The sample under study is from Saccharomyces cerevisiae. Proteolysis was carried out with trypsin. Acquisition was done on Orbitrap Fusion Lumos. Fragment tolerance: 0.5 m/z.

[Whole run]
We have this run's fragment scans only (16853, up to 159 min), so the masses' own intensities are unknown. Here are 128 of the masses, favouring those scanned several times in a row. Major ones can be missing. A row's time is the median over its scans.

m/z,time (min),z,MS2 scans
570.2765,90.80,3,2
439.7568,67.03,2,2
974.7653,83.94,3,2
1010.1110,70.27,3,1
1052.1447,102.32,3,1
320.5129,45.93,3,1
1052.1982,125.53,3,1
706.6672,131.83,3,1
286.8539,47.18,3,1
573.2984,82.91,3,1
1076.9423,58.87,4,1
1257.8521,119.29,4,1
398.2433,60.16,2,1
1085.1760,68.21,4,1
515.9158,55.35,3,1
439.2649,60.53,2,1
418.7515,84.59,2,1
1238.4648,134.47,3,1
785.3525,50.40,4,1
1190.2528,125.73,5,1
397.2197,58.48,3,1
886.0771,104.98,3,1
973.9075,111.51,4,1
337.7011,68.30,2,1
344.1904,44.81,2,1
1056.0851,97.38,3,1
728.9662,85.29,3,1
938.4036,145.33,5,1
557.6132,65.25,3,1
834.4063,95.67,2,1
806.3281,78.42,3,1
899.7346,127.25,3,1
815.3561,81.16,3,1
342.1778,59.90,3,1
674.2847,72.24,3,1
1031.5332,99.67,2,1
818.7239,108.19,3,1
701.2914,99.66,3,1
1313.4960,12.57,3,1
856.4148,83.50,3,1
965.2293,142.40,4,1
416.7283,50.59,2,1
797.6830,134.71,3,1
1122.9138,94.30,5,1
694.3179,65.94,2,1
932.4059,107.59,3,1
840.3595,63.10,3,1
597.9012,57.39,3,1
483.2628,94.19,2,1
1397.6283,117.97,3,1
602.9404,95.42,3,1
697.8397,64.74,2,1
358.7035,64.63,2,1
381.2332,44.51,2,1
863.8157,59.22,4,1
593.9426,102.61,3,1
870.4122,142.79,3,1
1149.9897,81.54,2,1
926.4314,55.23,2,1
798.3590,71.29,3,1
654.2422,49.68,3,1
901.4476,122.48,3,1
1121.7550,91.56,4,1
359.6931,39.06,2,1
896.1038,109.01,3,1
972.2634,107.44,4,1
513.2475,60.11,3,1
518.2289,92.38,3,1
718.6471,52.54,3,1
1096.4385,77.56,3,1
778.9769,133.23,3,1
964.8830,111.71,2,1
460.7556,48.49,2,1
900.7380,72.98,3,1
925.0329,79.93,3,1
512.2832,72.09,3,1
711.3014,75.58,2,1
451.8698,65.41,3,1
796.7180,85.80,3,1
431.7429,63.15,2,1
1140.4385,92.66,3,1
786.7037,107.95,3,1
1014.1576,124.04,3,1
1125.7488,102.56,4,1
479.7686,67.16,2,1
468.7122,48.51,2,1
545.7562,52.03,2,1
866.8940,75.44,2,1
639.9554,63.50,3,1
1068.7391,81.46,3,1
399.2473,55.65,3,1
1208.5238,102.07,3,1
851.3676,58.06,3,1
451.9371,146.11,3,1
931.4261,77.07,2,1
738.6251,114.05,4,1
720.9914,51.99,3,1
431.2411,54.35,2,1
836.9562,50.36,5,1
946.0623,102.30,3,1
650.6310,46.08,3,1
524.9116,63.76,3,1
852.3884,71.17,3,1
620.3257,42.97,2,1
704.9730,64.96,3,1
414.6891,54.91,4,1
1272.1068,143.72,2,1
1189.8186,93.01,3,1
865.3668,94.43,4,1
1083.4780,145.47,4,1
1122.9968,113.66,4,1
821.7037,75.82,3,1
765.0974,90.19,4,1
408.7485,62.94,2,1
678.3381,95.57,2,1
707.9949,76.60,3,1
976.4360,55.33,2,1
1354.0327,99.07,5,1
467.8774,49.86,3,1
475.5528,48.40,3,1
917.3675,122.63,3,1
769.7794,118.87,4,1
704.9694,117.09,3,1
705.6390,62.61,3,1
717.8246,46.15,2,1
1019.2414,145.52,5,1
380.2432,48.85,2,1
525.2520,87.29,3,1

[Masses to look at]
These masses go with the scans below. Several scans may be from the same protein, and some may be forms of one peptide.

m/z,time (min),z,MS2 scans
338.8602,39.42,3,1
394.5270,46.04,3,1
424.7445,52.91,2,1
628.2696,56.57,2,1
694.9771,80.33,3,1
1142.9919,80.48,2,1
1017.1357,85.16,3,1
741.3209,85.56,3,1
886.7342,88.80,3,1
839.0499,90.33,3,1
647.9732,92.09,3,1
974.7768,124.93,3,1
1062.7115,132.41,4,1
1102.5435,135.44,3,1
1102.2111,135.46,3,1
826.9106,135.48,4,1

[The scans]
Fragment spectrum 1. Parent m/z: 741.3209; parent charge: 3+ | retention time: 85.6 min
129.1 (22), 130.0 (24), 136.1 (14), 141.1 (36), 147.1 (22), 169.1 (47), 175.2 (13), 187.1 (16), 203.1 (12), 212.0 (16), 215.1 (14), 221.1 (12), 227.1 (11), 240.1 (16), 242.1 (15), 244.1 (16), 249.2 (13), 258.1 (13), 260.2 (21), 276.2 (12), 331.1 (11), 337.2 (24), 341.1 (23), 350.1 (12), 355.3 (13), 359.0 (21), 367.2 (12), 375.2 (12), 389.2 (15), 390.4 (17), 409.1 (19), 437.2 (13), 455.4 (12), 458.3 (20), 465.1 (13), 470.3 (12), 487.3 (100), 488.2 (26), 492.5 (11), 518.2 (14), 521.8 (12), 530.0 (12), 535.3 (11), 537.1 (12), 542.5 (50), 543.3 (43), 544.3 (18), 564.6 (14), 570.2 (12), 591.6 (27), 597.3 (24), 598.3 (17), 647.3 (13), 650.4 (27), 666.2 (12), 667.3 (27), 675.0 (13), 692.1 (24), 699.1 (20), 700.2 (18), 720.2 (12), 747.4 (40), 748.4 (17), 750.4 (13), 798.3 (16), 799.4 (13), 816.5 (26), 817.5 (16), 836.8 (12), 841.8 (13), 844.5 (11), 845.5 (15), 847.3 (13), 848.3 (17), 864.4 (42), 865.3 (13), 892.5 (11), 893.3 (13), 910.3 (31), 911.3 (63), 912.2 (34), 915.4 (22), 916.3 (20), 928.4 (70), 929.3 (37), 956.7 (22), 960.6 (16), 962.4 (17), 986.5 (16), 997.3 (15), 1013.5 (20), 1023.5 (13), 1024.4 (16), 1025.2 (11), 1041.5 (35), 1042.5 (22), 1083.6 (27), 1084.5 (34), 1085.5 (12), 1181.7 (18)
Best candidate: QTHSDDEDLPAVS(ph)PYPNEK
Conf.: 0.99
Peaks accounted for: y1-H2O = 129.1; immonium Y = 136.1; y1 = 147.1; y2 = 276.2; b3 = 367.2; y3 = 390.4; y4-NH3 = 470.3; y4 = 487.3; y4 isotope = 488.2; y10-H3PO4++ or y9++ = 542.5; y10++ = 591.6; y5 = 650.4; b6-H2O = 666.2; b6-NH3 = 667.3; y6 = 747.4; y6 isotope = 748.4; y7-H3PO4 = 816.5; y7-H3PO4 isotope = 817.5; b8-H2O = 910.3; y8-H3PO4 = 915.4; b8 = 928.4; b8 isotope = 929.3; y8 = 1013.5; b9-H2O = 1023.5; b9 = 1041.5; b9 isotope = 1042.5; y10-H3PO4 = 1083.6; y9 = 1084.5; y9 isotope = 1085.5; y10 = 1181.7

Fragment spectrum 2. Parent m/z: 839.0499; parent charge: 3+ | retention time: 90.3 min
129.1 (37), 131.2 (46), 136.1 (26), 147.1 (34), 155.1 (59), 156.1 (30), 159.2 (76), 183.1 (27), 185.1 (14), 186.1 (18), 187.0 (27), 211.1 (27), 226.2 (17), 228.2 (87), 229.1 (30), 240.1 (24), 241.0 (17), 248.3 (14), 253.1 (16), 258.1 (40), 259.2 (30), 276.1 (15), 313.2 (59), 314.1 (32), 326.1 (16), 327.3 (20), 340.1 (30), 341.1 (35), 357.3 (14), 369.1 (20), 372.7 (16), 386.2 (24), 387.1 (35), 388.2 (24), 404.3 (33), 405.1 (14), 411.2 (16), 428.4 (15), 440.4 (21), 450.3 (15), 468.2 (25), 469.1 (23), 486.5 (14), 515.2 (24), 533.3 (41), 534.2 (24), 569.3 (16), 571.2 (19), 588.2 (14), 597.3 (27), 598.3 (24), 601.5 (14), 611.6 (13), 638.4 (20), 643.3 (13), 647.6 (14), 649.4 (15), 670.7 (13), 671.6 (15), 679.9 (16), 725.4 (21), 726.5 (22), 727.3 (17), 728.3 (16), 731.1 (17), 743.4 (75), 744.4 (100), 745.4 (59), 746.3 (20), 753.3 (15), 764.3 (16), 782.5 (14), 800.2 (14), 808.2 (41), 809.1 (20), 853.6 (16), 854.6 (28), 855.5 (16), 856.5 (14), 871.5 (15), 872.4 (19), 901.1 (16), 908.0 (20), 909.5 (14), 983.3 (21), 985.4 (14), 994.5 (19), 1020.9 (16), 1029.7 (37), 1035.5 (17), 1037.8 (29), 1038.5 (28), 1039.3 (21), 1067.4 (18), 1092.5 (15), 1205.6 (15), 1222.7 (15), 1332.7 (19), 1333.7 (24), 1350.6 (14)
Best candidate: unassigned

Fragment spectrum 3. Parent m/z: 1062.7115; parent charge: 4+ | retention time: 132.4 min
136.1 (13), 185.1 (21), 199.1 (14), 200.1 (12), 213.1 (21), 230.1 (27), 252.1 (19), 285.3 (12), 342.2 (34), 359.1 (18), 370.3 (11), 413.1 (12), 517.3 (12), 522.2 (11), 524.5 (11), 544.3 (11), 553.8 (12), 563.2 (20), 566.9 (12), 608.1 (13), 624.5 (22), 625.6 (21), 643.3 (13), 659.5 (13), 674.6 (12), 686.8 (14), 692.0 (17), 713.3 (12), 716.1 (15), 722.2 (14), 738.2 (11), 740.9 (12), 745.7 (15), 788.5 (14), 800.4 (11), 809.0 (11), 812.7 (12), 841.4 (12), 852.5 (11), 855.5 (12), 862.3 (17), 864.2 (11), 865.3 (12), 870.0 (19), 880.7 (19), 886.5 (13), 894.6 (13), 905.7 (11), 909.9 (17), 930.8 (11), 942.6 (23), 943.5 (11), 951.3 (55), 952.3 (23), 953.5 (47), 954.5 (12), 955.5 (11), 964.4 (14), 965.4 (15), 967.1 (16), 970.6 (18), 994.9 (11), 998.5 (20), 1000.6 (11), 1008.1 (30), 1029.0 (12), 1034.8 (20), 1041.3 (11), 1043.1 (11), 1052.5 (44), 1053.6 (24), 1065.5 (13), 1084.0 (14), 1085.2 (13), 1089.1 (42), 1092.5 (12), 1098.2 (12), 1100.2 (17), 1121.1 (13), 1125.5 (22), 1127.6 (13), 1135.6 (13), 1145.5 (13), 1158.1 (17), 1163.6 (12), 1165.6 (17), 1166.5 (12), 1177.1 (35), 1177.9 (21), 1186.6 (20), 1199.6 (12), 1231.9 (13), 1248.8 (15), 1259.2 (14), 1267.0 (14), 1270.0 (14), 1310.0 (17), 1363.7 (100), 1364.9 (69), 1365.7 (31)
Best candidate: DNEDDALIY(ph)GISDEERDDEDDEHNPTIVGGLYYQRP
Conf.: 0.35
Next best: DNEDDALIYGIS(ph)DEERDDEDDEHNPTIVGGLYYQRP (confidence 0.35); DNEDDALIYGISDEERDDEDDEHNPT(ph)IVGGLYYQRP (confidence 0.15)
These differ only in where the modification sits.
Fragments explained for the first candidate: immonium Y = 136.1; b2 = 230.1; b3-NH3 = 342.2; b3 = 359.1; y4 = 563.2; b8 = 886.5; y8 = 953.5; y8 isotope = 954.5; y9 = 1052.5; y9 isotope = 1053.6; y10 = 1165.6; y10 isotope = 1166.5; y12 = 1363.7; y12 isotope = 1364.9

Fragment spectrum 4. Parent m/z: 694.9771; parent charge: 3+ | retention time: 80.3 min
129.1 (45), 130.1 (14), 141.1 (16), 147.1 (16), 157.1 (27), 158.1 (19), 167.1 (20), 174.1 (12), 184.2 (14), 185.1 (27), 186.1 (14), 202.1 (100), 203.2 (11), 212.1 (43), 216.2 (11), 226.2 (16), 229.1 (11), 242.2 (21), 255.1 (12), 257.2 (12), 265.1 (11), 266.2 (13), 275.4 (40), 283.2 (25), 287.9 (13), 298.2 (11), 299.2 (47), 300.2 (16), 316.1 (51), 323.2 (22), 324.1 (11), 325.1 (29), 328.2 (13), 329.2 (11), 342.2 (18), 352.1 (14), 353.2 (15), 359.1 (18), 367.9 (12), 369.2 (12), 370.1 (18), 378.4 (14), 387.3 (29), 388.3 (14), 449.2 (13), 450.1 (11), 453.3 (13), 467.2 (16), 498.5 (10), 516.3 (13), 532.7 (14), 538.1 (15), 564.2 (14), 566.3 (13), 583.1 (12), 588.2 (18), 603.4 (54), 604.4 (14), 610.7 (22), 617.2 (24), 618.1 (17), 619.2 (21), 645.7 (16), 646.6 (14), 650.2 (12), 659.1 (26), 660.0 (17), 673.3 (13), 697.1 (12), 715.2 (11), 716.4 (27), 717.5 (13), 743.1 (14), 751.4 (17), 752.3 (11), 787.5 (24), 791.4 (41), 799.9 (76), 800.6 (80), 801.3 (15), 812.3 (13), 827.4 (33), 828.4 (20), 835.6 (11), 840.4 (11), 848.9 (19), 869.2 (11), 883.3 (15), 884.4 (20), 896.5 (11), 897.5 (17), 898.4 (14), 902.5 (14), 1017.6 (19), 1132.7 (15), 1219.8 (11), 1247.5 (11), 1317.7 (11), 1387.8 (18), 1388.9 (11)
Best candidate: SNNAPNAS(ph)DDDDALSQLKK
Conf.: 0.99
Peaks accounted for: y1-H2O = 129.1; y1 = 147.1; b2-NH3 = 185.1; b2 = 202.1; y2-H2O = 257.2; y2 = 275.4; b3 = 316.1; b4-H2O = 369.2; b4-NH3 = 370.1; y3 = 388.3; b5-NH3 or b9-H2O++ = 467.2; y4 = 516.3; y5 = 603.4; y5 isotope = 604.4; y6 = 716.4; y6 isotope = 717.5; y14-H3PO4++ = 751.4; y7 = 787.5; y14-H2O++ = 791.4; y14++ = 800.6; y16-H3PO4++ = 835.6; y16++ = 884.4; y8 = 902.5; y9 = 1017.6; y10 = 1132.7; y11 = 1247.5

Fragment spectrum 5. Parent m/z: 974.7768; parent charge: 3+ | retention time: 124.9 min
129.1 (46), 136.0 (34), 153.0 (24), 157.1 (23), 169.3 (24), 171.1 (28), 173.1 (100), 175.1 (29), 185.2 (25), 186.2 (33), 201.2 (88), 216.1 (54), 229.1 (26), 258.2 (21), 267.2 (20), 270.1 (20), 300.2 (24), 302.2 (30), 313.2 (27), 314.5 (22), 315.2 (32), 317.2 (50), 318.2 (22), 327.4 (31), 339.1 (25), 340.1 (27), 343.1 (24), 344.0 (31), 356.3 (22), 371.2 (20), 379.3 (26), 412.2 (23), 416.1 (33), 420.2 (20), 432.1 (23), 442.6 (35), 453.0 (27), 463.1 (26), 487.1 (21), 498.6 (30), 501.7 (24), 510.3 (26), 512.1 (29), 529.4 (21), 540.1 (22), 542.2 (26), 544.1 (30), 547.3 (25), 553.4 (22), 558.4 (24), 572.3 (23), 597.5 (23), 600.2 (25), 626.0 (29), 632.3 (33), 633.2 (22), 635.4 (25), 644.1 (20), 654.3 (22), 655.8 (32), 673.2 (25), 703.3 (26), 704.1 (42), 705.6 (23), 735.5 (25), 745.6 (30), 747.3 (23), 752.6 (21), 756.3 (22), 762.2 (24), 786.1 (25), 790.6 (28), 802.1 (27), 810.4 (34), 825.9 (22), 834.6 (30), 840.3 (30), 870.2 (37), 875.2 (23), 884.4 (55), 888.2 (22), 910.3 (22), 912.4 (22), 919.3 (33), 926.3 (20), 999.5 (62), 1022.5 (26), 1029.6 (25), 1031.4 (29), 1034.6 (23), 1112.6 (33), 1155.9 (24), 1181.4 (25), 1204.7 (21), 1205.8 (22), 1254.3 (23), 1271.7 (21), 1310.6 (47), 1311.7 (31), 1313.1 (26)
Best candidate: TVTNVEDLDVAEEVT(ph)DIDHDTVDAAR
Conf.: 0.99
Peaks accounted for: y1-H2O = 157.1; a2 = 173.1; y1 = 175.1; b2 = 201.2; y2-NH3 = 229.1; y3-NH3 = 300.2; b3 = 302.2; y3 = 317.2; b4 = 416.1; y4 = 432.1; y6 = 632.3; y12-H3PO4++ = 655.8; y7 = 747.3; y15-H3PO4++ = 834.6; y8 = 884.4; y16++ = 919.3; y9 = 999.5; y10 = 1112.6; y21++ = 1204.7; y22++ = 1254.3; y12-H3PO4 = 1310.6; y12-H3PO4 isotope = 1311.7

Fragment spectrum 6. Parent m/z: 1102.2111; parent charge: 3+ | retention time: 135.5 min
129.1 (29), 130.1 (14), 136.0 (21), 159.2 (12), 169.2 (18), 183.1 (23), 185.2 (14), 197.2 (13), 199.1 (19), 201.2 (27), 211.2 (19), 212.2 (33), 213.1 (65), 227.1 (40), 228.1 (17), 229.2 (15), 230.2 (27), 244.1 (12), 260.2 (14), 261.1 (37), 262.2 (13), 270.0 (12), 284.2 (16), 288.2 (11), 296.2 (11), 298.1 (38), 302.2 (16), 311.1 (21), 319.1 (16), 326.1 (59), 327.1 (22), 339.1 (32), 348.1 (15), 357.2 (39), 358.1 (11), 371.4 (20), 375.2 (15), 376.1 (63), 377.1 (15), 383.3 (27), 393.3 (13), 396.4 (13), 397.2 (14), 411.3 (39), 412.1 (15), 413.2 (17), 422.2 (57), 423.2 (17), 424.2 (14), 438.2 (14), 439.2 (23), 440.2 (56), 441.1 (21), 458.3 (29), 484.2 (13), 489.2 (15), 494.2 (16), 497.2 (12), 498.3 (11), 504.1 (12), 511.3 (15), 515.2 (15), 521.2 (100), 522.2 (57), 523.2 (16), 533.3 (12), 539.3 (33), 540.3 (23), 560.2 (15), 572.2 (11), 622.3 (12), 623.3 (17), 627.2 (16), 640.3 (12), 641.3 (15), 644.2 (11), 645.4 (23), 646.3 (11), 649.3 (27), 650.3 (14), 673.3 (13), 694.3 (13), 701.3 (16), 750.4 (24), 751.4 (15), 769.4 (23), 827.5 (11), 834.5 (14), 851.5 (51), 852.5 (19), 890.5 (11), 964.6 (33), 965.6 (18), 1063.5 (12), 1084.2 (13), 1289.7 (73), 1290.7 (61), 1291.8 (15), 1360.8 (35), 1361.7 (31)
Best candidate: EVQTVTWTLC(cam)GT(ph)PDYIAPEVITTKPYNK
Conf.: 0.40
Next best: EVQTVTWT(ph)LC(cam)GTPDYIAPEVITTKPYNK (confidence 0.40); EVQTVTWTLC(cam)GTPDY(ph)IAPEVITTKPYNK (confidence 0.05)
These differ only in where the modification sits.
Fragments explained for the first candidate: y1-H2O = 129.1; immonium Y = 136.0; immonium W = 159.2; a2 = 201.2; b2-H2O = 211.2; y2-NH3 = 244.1; y2 = 261.1; b3 = 357.2; b3 isotope = 358.1; y3 = 424.2; b4-H2O = 440.2; b4-H2O isotope = 441.1; b4 = 458.3; y4 = 521.2; b5-H2O = 539.3; b6-NH3 = 641.3; y11++ = 645.4; y5 = 649.3; y5 isotope = 650.3; y6 = 750.4; y7-NH3 = 834.5; y7 = 851.5; y7 isotope = 852.5; y8 = 964.6; y8 isotope = 965.6; y9 = 1063.5; y11 = 1289.7; y11 isotope = 1290.7; y12 = 1360.8; y12 isotope = 1361.7

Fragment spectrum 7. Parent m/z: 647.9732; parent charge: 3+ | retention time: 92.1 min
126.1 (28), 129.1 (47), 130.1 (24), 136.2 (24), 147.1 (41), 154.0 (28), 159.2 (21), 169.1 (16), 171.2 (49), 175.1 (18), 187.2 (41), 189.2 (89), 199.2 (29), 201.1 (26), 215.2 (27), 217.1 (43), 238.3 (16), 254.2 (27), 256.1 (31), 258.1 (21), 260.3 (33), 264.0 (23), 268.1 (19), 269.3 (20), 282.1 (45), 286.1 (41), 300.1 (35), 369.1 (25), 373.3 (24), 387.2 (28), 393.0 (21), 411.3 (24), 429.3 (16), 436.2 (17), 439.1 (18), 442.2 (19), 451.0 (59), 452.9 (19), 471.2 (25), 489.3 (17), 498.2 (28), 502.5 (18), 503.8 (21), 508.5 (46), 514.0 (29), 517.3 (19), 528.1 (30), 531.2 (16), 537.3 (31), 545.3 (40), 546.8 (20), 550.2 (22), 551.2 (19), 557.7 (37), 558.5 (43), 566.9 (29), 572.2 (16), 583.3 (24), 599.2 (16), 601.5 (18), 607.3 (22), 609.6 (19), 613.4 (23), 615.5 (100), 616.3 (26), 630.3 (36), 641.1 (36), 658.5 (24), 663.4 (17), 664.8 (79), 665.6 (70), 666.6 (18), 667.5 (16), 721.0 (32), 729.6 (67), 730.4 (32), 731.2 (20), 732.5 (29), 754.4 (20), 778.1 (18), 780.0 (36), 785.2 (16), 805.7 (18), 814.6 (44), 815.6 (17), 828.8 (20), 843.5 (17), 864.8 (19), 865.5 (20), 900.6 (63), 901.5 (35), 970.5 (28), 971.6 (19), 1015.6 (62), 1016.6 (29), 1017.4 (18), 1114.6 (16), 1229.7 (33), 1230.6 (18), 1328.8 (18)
Best candidate: SES(ph)TEVDVDGNAIREIK
Conf.: 0.85
Next best: SEST(ph)EVDVDGNAIREIK (confidence 0.05); S(ph)ESTEVDVDGNAIREIK (confidence 0.05)
These differ only in where the modification sits.
Fragments explained for the first candidate: y1-H2O = 129.1; y1 = 147.1; a2 = 189.2; b2 = 217.1; y2 = 260.3; b3-H3PO4 = 286.1; b4-H3PO4 = 387.2; y8++ = 451.0; y9++ = 508.5; y4 = 545.3; b10++ = 550.2; y10++ = 557.7; b11++ = 607.3; y5 = 658.5; y12++ = 664.8; y6 or y13++ = 729.6; y14++ = 780.0; y15-H3PO4++ = 814.6; y7 = 843.5; y8 = 900.6; y8 isotope = 901.5; y9 = 1015.6; y9 isotope = 1016.6; y10 = 1114.6; y11 = 1229.7; y11 isotope = 1230.6; y12 = 1328.8

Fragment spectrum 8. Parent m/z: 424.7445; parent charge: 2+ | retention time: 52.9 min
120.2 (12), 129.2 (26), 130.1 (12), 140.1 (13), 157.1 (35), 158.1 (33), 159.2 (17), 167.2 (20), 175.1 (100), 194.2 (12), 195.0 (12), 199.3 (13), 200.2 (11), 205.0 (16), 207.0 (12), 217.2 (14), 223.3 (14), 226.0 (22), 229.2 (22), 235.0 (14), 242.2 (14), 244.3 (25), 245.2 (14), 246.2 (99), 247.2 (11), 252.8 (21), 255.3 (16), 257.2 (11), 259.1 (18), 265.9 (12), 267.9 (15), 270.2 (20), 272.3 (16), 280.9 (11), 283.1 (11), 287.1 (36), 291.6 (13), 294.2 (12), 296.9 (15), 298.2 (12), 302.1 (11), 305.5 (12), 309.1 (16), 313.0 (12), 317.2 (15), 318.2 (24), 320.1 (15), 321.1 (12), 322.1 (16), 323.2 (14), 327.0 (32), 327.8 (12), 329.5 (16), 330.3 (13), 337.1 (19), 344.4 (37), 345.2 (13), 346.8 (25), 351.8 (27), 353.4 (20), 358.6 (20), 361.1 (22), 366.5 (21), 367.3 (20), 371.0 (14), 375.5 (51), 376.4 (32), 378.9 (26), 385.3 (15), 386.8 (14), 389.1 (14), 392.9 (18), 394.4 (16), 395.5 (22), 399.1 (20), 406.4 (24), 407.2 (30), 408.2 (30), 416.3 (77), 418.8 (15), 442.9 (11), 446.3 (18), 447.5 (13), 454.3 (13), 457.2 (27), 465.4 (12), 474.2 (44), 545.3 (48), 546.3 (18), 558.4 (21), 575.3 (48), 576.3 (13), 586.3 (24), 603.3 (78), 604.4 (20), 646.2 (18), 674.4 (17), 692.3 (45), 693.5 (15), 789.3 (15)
Best candidate: RFGIEAR
Conf.: 0.98
Peaks accounted for: a1 = 129.2; y1-H2O = 157.1; y1 = 175.1; y2 = 246.2; b2-NH3 = 287.1; b3 = 361.1; b4-NH3 = 457.2; b4 = 474.2; y5 = 545.3; y5 isotope = 546.3; b5-NH3 = 586.3; b5 = 603.3; b5 isotope = 604.4; y6 = 692.3; y6 isotope = 693.5

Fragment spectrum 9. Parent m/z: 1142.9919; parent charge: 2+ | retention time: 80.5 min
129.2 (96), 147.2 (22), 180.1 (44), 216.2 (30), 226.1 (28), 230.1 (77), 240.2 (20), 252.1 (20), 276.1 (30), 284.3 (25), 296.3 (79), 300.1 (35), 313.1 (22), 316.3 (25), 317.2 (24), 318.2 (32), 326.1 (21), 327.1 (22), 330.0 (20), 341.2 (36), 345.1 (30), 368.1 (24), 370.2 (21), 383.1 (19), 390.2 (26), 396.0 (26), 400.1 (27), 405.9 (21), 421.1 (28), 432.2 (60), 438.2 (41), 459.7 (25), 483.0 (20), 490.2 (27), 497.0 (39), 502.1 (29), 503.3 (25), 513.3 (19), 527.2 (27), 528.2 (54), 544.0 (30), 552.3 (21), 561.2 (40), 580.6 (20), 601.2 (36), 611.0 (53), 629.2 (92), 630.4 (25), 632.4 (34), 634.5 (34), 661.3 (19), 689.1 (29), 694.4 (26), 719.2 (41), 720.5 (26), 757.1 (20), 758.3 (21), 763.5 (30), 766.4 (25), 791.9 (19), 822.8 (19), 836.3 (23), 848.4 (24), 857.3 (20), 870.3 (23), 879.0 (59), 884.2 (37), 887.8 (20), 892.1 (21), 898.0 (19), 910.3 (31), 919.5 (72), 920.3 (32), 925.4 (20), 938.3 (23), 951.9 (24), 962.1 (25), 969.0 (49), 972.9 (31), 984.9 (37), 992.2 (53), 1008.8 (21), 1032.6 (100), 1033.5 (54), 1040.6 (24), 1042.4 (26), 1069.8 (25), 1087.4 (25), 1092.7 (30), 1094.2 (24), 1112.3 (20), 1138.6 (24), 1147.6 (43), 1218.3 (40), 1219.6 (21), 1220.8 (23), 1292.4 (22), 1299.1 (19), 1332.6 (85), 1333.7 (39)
Best candidate: NDDSKS(ph)PENADIAESEINTR
Conf.: 0.90
Next best: NDDS(ph)KSPENADIAESEINTR (confidence 0.10)
These differ only in where the modification sits.
Fragments explained for the first candidate: b2 = 230.1; y2 = 276.1; b3-H2O = 327.1; b3 = 345.1; y3 = 390.2; b4 = 432.2; y4 = 503.3; b6-H3PO4 = 629.2; b6-H3PO4 isotope = 630.4; y5 = 632.4; y7 = 848.4; y8 = 919.5; y8 isotope = 920.3; a8 = 925.4; y9 = 1032.6; y9 isotope = 1033.5; b10-H3PO4 = 1040.6; precursor-H3PO4++ = 1094.2; y10 = 1147.6; y12 = 1332.6; y12 isotope = 1333.7

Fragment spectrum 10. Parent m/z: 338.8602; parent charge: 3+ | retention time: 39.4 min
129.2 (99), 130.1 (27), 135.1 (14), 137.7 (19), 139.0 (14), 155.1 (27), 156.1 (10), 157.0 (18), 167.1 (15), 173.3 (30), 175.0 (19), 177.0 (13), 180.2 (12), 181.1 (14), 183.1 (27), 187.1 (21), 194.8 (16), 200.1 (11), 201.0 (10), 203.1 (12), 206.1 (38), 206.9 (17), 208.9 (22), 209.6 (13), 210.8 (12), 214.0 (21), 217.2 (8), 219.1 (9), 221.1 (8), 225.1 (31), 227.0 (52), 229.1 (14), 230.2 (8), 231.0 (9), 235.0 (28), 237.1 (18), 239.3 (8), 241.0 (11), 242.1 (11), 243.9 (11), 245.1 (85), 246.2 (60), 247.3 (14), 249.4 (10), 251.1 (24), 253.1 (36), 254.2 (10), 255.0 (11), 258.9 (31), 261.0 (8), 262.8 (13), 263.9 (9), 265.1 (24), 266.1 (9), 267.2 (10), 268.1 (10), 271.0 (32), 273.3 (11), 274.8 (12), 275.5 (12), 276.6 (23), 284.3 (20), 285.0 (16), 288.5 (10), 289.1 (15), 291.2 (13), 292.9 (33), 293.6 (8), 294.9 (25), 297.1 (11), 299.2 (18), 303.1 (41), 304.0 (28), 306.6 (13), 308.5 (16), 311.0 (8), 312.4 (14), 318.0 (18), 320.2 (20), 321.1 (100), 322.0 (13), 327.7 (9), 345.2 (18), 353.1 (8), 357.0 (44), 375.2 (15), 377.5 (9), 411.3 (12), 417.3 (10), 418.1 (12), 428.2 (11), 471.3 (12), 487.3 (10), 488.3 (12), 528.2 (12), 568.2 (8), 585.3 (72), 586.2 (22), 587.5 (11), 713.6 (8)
Best candidate: AETKPLEAR
Conf.: 0.99
Peaks accounted for: y1 = 175.0; y4++ = 245.1; b6++ = 321.1; y3 = 375.2; y4 = 488.3; y5 = 585.3; y5 isotope = 586.2

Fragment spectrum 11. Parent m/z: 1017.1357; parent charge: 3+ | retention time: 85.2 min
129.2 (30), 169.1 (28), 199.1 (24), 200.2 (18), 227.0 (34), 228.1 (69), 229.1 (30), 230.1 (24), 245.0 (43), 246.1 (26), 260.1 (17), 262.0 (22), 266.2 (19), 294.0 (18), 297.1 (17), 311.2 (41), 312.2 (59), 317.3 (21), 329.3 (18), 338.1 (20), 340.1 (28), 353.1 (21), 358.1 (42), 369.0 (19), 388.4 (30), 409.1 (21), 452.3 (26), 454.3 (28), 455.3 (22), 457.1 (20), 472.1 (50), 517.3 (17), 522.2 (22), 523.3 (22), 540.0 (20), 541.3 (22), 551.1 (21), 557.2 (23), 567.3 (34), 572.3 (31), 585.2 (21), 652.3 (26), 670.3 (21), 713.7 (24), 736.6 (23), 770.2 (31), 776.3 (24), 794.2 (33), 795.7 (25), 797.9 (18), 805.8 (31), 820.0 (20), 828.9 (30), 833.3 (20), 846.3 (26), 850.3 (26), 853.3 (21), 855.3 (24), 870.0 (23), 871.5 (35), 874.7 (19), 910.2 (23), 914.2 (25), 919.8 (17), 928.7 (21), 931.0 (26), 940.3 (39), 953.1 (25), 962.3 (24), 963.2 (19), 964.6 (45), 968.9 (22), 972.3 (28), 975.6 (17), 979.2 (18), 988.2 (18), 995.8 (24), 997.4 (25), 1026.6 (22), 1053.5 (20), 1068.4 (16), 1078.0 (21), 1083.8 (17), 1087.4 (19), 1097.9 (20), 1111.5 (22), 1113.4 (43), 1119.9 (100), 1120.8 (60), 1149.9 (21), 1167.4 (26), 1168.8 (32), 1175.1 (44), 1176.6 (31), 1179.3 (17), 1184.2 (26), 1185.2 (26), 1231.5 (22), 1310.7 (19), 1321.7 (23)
Best candidate: EDINIEPVNPDEDEREKT(ph)QDNTAAVK
Conf.: 0.65
Next best: EDINIEPVNPDEDEREKTQDNT(ph)AAVK (confidence 0.30)
These differ only in where the modification sits.
Fragments explained for the first candidate: b2-H2O = 227.0; y2-H2O = 228.1; b2 = 245.0; y3 = 317.3; b3-H2O = 340.1; b3 = 358.1; y4 = 388.4; b4 = 472.1; b5-H2O = 567.3; b5 = 585.2; y13-H3PO4++ = 736.6; b14++ = 805.8; y8 = 846.3; b8 = 910.2; y17-H3PO4++ or y16++ = 964.6; b18-H3PO4++ = 1053.5; y19++ = 1119.9; y20++ = 1168.8; b20-H3PO4++ = 1175.1; y21-H3PO4++ = 1184.2

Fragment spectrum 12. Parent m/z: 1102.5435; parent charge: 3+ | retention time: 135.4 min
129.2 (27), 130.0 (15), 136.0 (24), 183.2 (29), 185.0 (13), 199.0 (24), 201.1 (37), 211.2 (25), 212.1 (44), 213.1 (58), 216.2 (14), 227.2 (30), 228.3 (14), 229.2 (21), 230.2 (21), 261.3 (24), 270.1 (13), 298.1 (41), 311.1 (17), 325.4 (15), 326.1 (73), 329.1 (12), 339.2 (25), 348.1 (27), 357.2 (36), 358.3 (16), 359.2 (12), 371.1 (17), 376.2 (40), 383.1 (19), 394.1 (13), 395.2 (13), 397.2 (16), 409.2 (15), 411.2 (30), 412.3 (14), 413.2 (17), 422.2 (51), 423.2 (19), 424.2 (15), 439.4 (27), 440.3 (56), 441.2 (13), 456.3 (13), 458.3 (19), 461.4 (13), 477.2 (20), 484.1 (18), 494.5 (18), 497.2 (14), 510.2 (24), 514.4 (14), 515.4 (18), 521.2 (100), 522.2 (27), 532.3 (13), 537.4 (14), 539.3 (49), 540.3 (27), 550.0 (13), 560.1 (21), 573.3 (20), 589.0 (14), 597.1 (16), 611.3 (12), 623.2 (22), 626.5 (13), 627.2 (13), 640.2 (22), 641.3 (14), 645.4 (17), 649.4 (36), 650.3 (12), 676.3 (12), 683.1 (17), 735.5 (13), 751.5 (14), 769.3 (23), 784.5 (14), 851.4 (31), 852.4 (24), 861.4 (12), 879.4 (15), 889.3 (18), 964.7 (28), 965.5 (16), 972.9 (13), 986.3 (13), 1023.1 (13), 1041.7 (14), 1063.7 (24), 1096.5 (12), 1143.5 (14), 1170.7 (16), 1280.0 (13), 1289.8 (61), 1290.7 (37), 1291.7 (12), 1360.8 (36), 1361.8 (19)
Best candidate: EVQTVTWTLC(cam)GT(ph)PDYIAPEVITTKPYNK isolated at M+1
Conf.: 0.60
Next best: EVQTVTWT(ph)LC(cam)GTPDYIAPEVITTKPYNK isolated at M+1 (confidence 0.15); EVQTVTWTLC(cam)GTPDY(ph)IAPEVITTKPYNK isolated at M+1 (confidence 0.10)
These differ only in where the modification sits.
Fragments explained for the first candidate: immonium Y = 136.0; a2 = 201.1; b2-H2O = 211.2; b2 = 229.2; y2 = 261.3; y5++ = 325.4; b3-H2O = 339.2; b3 = 357.2; b4-H2O = 440.3; b4-H2O isotope = 441.2; b4 = 458.3; y4 = 521.2; y4 isotope = 522.2; b5-H2O = 539.3; y5 = 649.4; y5 isotope = 650.3; y7 = 851.4; y8 = 964.7; y8 isotope = 965.5; b16++ = 972.9; y9 = 1063.7; precursor-H2O+++ = 1096.5; y11 = 1289.8; y11 isotope = 1290.7; y12 = 1360.8; y12 isotope = 1361.8

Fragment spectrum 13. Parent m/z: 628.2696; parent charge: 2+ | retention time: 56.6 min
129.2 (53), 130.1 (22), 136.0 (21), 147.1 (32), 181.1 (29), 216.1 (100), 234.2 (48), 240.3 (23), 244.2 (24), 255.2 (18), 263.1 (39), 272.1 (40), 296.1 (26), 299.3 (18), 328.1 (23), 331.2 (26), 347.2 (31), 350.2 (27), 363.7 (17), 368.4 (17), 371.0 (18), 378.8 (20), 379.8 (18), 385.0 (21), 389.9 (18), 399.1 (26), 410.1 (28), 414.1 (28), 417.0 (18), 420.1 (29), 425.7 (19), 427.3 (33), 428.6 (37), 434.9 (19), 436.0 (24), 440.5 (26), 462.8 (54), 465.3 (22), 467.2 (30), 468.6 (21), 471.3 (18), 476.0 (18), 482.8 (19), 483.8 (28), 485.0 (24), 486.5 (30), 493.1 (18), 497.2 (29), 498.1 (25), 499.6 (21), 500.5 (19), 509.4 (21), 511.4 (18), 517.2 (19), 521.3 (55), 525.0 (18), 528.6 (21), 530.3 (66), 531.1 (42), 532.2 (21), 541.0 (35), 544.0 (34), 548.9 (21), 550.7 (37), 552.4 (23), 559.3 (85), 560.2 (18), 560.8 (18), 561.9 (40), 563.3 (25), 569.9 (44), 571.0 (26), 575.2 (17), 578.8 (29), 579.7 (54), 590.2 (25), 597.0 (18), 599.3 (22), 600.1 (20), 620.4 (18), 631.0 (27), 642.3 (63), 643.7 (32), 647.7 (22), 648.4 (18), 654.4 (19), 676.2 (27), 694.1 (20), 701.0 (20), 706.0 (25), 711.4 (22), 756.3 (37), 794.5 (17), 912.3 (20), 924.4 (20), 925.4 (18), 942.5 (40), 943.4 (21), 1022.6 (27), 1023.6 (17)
Best candidate: SQEGNT(ph)PDLSK
Conf.: 0.90
Next best: S(ph)QEGNTPDLSK (confidence 0.10)
These differ only in where the modification sits.
Fragments explained for the first candidate: y1-H2O = 129.2; y1 = 147.1; b2 = 216.1; y2 = 234.2; b3-NH3 = 328.1; y3 = 347.2; y5 = 559.3; y5 isotope = 560.2; precursor-H3PO4++ = 579.7; b6-H3PO4 = 599.3; y6-H3PO4 = 642.3; y7-H3PO4 = 756.3; b9-H3PO4 = 924.4; y9-H3PO4 = 942.5; y9-H3PO4 isotope = 943.4

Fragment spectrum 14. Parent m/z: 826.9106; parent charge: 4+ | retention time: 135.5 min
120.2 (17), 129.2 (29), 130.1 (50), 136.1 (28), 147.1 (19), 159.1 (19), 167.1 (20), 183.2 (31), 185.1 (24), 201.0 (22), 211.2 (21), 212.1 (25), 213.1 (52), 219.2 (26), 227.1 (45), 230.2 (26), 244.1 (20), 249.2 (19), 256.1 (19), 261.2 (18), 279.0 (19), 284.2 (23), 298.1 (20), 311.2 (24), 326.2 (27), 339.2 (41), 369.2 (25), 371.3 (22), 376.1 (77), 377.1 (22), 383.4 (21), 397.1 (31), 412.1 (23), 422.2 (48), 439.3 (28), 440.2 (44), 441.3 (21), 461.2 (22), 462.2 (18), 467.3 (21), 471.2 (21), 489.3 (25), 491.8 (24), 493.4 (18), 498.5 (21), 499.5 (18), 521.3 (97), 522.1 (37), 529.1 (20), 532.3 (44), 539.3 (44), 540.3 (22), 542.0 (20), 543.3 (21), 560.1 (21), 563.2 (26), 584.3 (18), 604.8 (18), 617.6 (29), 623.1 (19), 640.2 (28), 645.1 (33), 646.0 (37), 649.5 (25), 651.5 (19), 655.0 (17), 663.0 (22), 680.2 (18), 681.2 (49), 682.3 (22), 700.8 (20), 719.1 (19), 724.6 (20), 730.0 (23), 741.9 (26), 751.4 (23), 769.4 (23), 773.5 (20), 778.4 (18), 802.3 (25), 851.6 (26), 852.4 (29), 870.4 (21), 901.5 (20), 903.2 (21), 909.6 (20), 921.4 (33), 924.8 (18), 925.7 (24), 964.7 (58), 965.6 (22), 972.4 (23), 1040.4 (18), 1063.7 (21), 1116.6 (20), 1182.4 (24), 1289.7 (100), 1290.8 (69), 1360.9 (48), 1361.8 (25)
Best candidate: EVQTVTWTLC(cam)GT(ph)PDYIAPEVITTKPYNK
Conf.: 0.70
Next best: EVQTVTWT(ph)LC(cam)GTPDYIAPEVITTKPYNK (confidence 0.25)
These differ only in where the modification sits.
Fragments explained for the first candidate: y1-H2O = 129.2; immonium Y = 136.1; y1 = 147.1; immonium W = 159.1; b2-H2O = 211.2; y2 = 261.2; b3-H2O = 339.2; y6++ = 376.1; b4-H2O = 440.2; y4 = 521.3; y4 isotope = 522.1; y9++ = 532.3; b5-H2O = 539.3; y5 = 649.5; y12++ = 681.2; y7 = 851.6; y8 = 964.7; y8 isotope = 965.6; y9 = 1063.7; y11 = 1289.7; y11 isotope = 1290.8; y12 = 1360.9; y12 isotope = 1361.8

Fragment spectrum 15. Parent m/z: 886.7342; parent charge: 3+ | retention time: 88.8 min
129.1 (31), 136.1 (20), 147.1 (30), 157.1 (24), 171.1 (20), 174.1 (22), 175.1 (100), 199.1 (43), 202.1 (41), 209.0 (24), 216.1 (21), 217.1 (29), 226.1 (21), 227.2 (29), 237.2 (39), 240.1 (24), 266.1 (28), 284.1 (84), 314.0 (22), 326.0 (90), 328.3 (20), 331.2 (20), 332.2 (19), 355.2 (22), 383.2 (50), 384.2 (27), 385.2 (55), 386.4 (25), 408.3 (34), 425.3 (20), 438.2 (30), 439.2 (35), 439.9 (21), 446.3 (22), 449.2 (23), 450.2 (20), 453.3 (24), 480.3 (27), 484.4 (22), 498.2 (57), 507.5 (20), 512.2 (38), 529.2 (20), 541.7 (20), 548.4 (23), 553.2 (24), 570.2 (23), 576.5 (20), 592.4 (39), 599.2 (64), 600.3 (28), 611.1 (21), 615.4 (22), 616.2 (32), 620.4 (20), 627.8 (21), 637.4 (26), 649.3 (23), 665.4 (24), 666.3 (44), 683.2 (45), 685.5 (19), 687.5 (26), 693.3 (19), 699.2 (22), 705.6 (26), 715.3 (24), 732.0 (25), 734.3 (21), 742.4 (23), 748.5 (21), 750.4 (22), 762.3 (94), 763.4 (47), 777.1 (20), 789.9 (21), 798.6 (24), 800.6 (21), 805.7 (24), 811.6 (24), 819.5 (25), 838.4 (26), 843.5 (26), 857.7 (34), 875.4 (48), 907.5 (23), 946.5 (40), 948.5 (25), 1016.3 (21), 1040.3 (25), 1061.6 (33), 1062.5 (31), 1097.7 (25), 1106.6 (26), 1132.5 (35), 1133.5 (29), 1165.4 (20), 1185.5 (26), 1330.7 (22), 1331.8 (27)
Best candidate: NSEDTS(ph)IQKDEPTADAIYTDVHK isolated at M+1
Conf.: 0.55
Next best: NSEDT(ph)SIQKDEPTADAIYTDVHK isolated at M+1 (confidence 0.40)
These differ only in where the modification sits.
Fragments explained for the first candidate: y1-H2O = 129.1; immonium Y = 136.1; y1 = 147.1; a2 = 174.1; b2 = 202.1; y2-H2O = 266.1; y2 = 284.1; b3-NH3 = 314.0; b3 = 331.2; y3 = 383.2; y7++ or y12-H2O+++ = 438.2; y4-H2O = 480.3; y4 = 498.2; b5-H2O = 529.2; y5 = 599.2; y5 isotope = 600.3; b11-H3PO4++ = 615.4; b6-H3PO4 = 616.2; y12++ = 666.3; y6 = 762.3; b14-H2O++ = 789.9; y7 = 875.4; y8 = 946.5; b17++ = 948.5; y9 = 1061.6; y19++ = 1106.6; y10 = 1132.5; y10 isotope = 1133.5; y12 = 1330.7

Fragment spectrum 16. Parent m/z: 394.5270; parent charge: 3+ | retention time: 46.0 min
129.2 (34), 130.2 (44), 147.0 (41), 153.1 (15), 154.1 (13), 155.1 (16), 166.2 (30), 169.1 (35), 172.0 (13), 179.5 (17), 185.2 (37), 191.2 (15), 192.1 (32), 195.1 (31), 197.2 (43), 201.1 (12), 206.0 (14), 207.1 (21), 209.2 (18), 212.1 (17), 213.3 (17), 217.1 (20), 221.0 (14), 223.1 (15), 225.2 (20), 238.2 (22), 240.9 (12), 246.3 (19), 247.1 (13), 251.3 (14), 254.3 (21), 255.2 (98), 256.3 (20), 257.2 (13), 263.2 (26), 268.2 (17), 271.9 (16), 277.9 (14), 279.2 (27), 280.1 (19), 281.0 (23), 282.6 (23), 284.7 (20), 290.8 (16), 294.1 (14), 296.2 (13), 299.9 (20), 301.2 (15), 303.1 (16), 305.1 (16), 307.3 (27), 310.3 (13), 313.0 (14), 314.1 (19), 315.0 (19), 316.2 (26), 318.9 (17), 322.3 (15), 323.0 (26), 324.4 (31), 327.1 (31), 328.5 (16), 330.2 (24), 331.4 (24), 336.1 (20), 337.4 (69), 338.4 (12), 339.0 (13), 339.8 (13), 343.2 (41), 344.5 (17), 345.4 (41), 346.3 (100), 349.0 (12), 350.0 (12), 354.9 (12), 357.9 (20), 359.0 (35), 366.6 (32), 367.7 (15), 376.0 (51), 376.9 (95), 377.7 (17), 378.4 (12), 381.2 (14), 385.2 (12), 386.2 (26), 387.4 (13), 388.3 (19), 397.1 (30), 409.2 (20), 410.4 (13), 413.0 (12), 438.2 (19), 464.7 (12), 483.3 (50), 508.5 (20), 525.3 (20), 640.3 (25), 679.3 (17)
Best candidate: no reliable match

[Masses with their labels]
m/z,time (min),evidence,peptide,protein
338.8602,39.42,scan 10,AETKPLEAR,LYS1
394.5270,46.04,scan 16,unassigned,-
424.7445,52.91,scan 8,RFGIEAR,MET17
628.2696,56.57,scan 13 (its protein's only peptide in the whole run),SQEGNT(ph)PDLSK (site uncertain),REI1 (rests on one peptide)
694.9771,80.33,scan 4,SNNAPNAS(ph)DDDDALSQLKK,BUD6
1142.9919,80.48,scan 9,NDDSKS(ph)PENADIAESEINTR (site uncertain),FHL1
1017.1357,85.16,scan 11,EDINIEPVNPDEDEREKT(ph)QDNTAAVK (site uncertain),FHL1
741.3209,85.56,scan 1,QTHSDDEDLPAVS(ph)PYPNEK,LYS1
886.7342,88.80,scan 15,NSEDTS(ph)IQKDEPTADAIYTDVHK isolated at M+1 (site uncertain),FHL1
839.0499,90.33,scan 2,unassigned,-
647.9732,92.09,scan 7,SES(ph)TEVDVDGNAIREIK (site uncertain),GLY1
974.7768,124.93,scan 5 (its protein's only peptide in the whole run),TVTNVEDLDVAEEVT(ph)DIDHDTVDAAR,IBD2 (rests on one peptide)
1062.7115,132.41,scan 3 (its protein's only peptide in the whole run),DNEDDALIY(ph)GISDEERDDEDDEHNPTIVGGLYYQRP (site uncertain),AAR2 (rests on one peptide)
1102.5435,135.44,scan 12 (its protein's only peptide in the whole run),EVQTVTWTLC(cam)GT(ph)PDYIAPEVITTKPYNK isolated at M+1 (site uncertain),TPK2 (rests on one peptide)
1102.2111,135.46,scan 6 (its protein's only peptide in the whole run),EVQTVTWTLC(cam)GT(ph)PDYIAPEVITTKPYNK (site uncertain),TPK2 (rests on one peptide)
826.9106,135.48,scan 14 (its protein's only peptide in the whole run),EVQTVTWTLC(cam)GT(ph)PDYIAPEVITTKPYNK (site uncertain),TPK2 (rests on one peptide)

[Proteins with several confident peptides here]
- Scans 1 and 10: 2 peptides of Saccharopine dehydrogenase [NAD(+), L-lysine-forming] (LYS1, P38998). These scans cover residues 10-18 and 155-173 of its 373 residues.
- Scans 9, 11 and 15: 3 peptides of Pre-rRNA-processing protein FHL1 (FHL1, P39521). These scans cover residues 148-173, 179-201 and 388-407 of its 936 residues.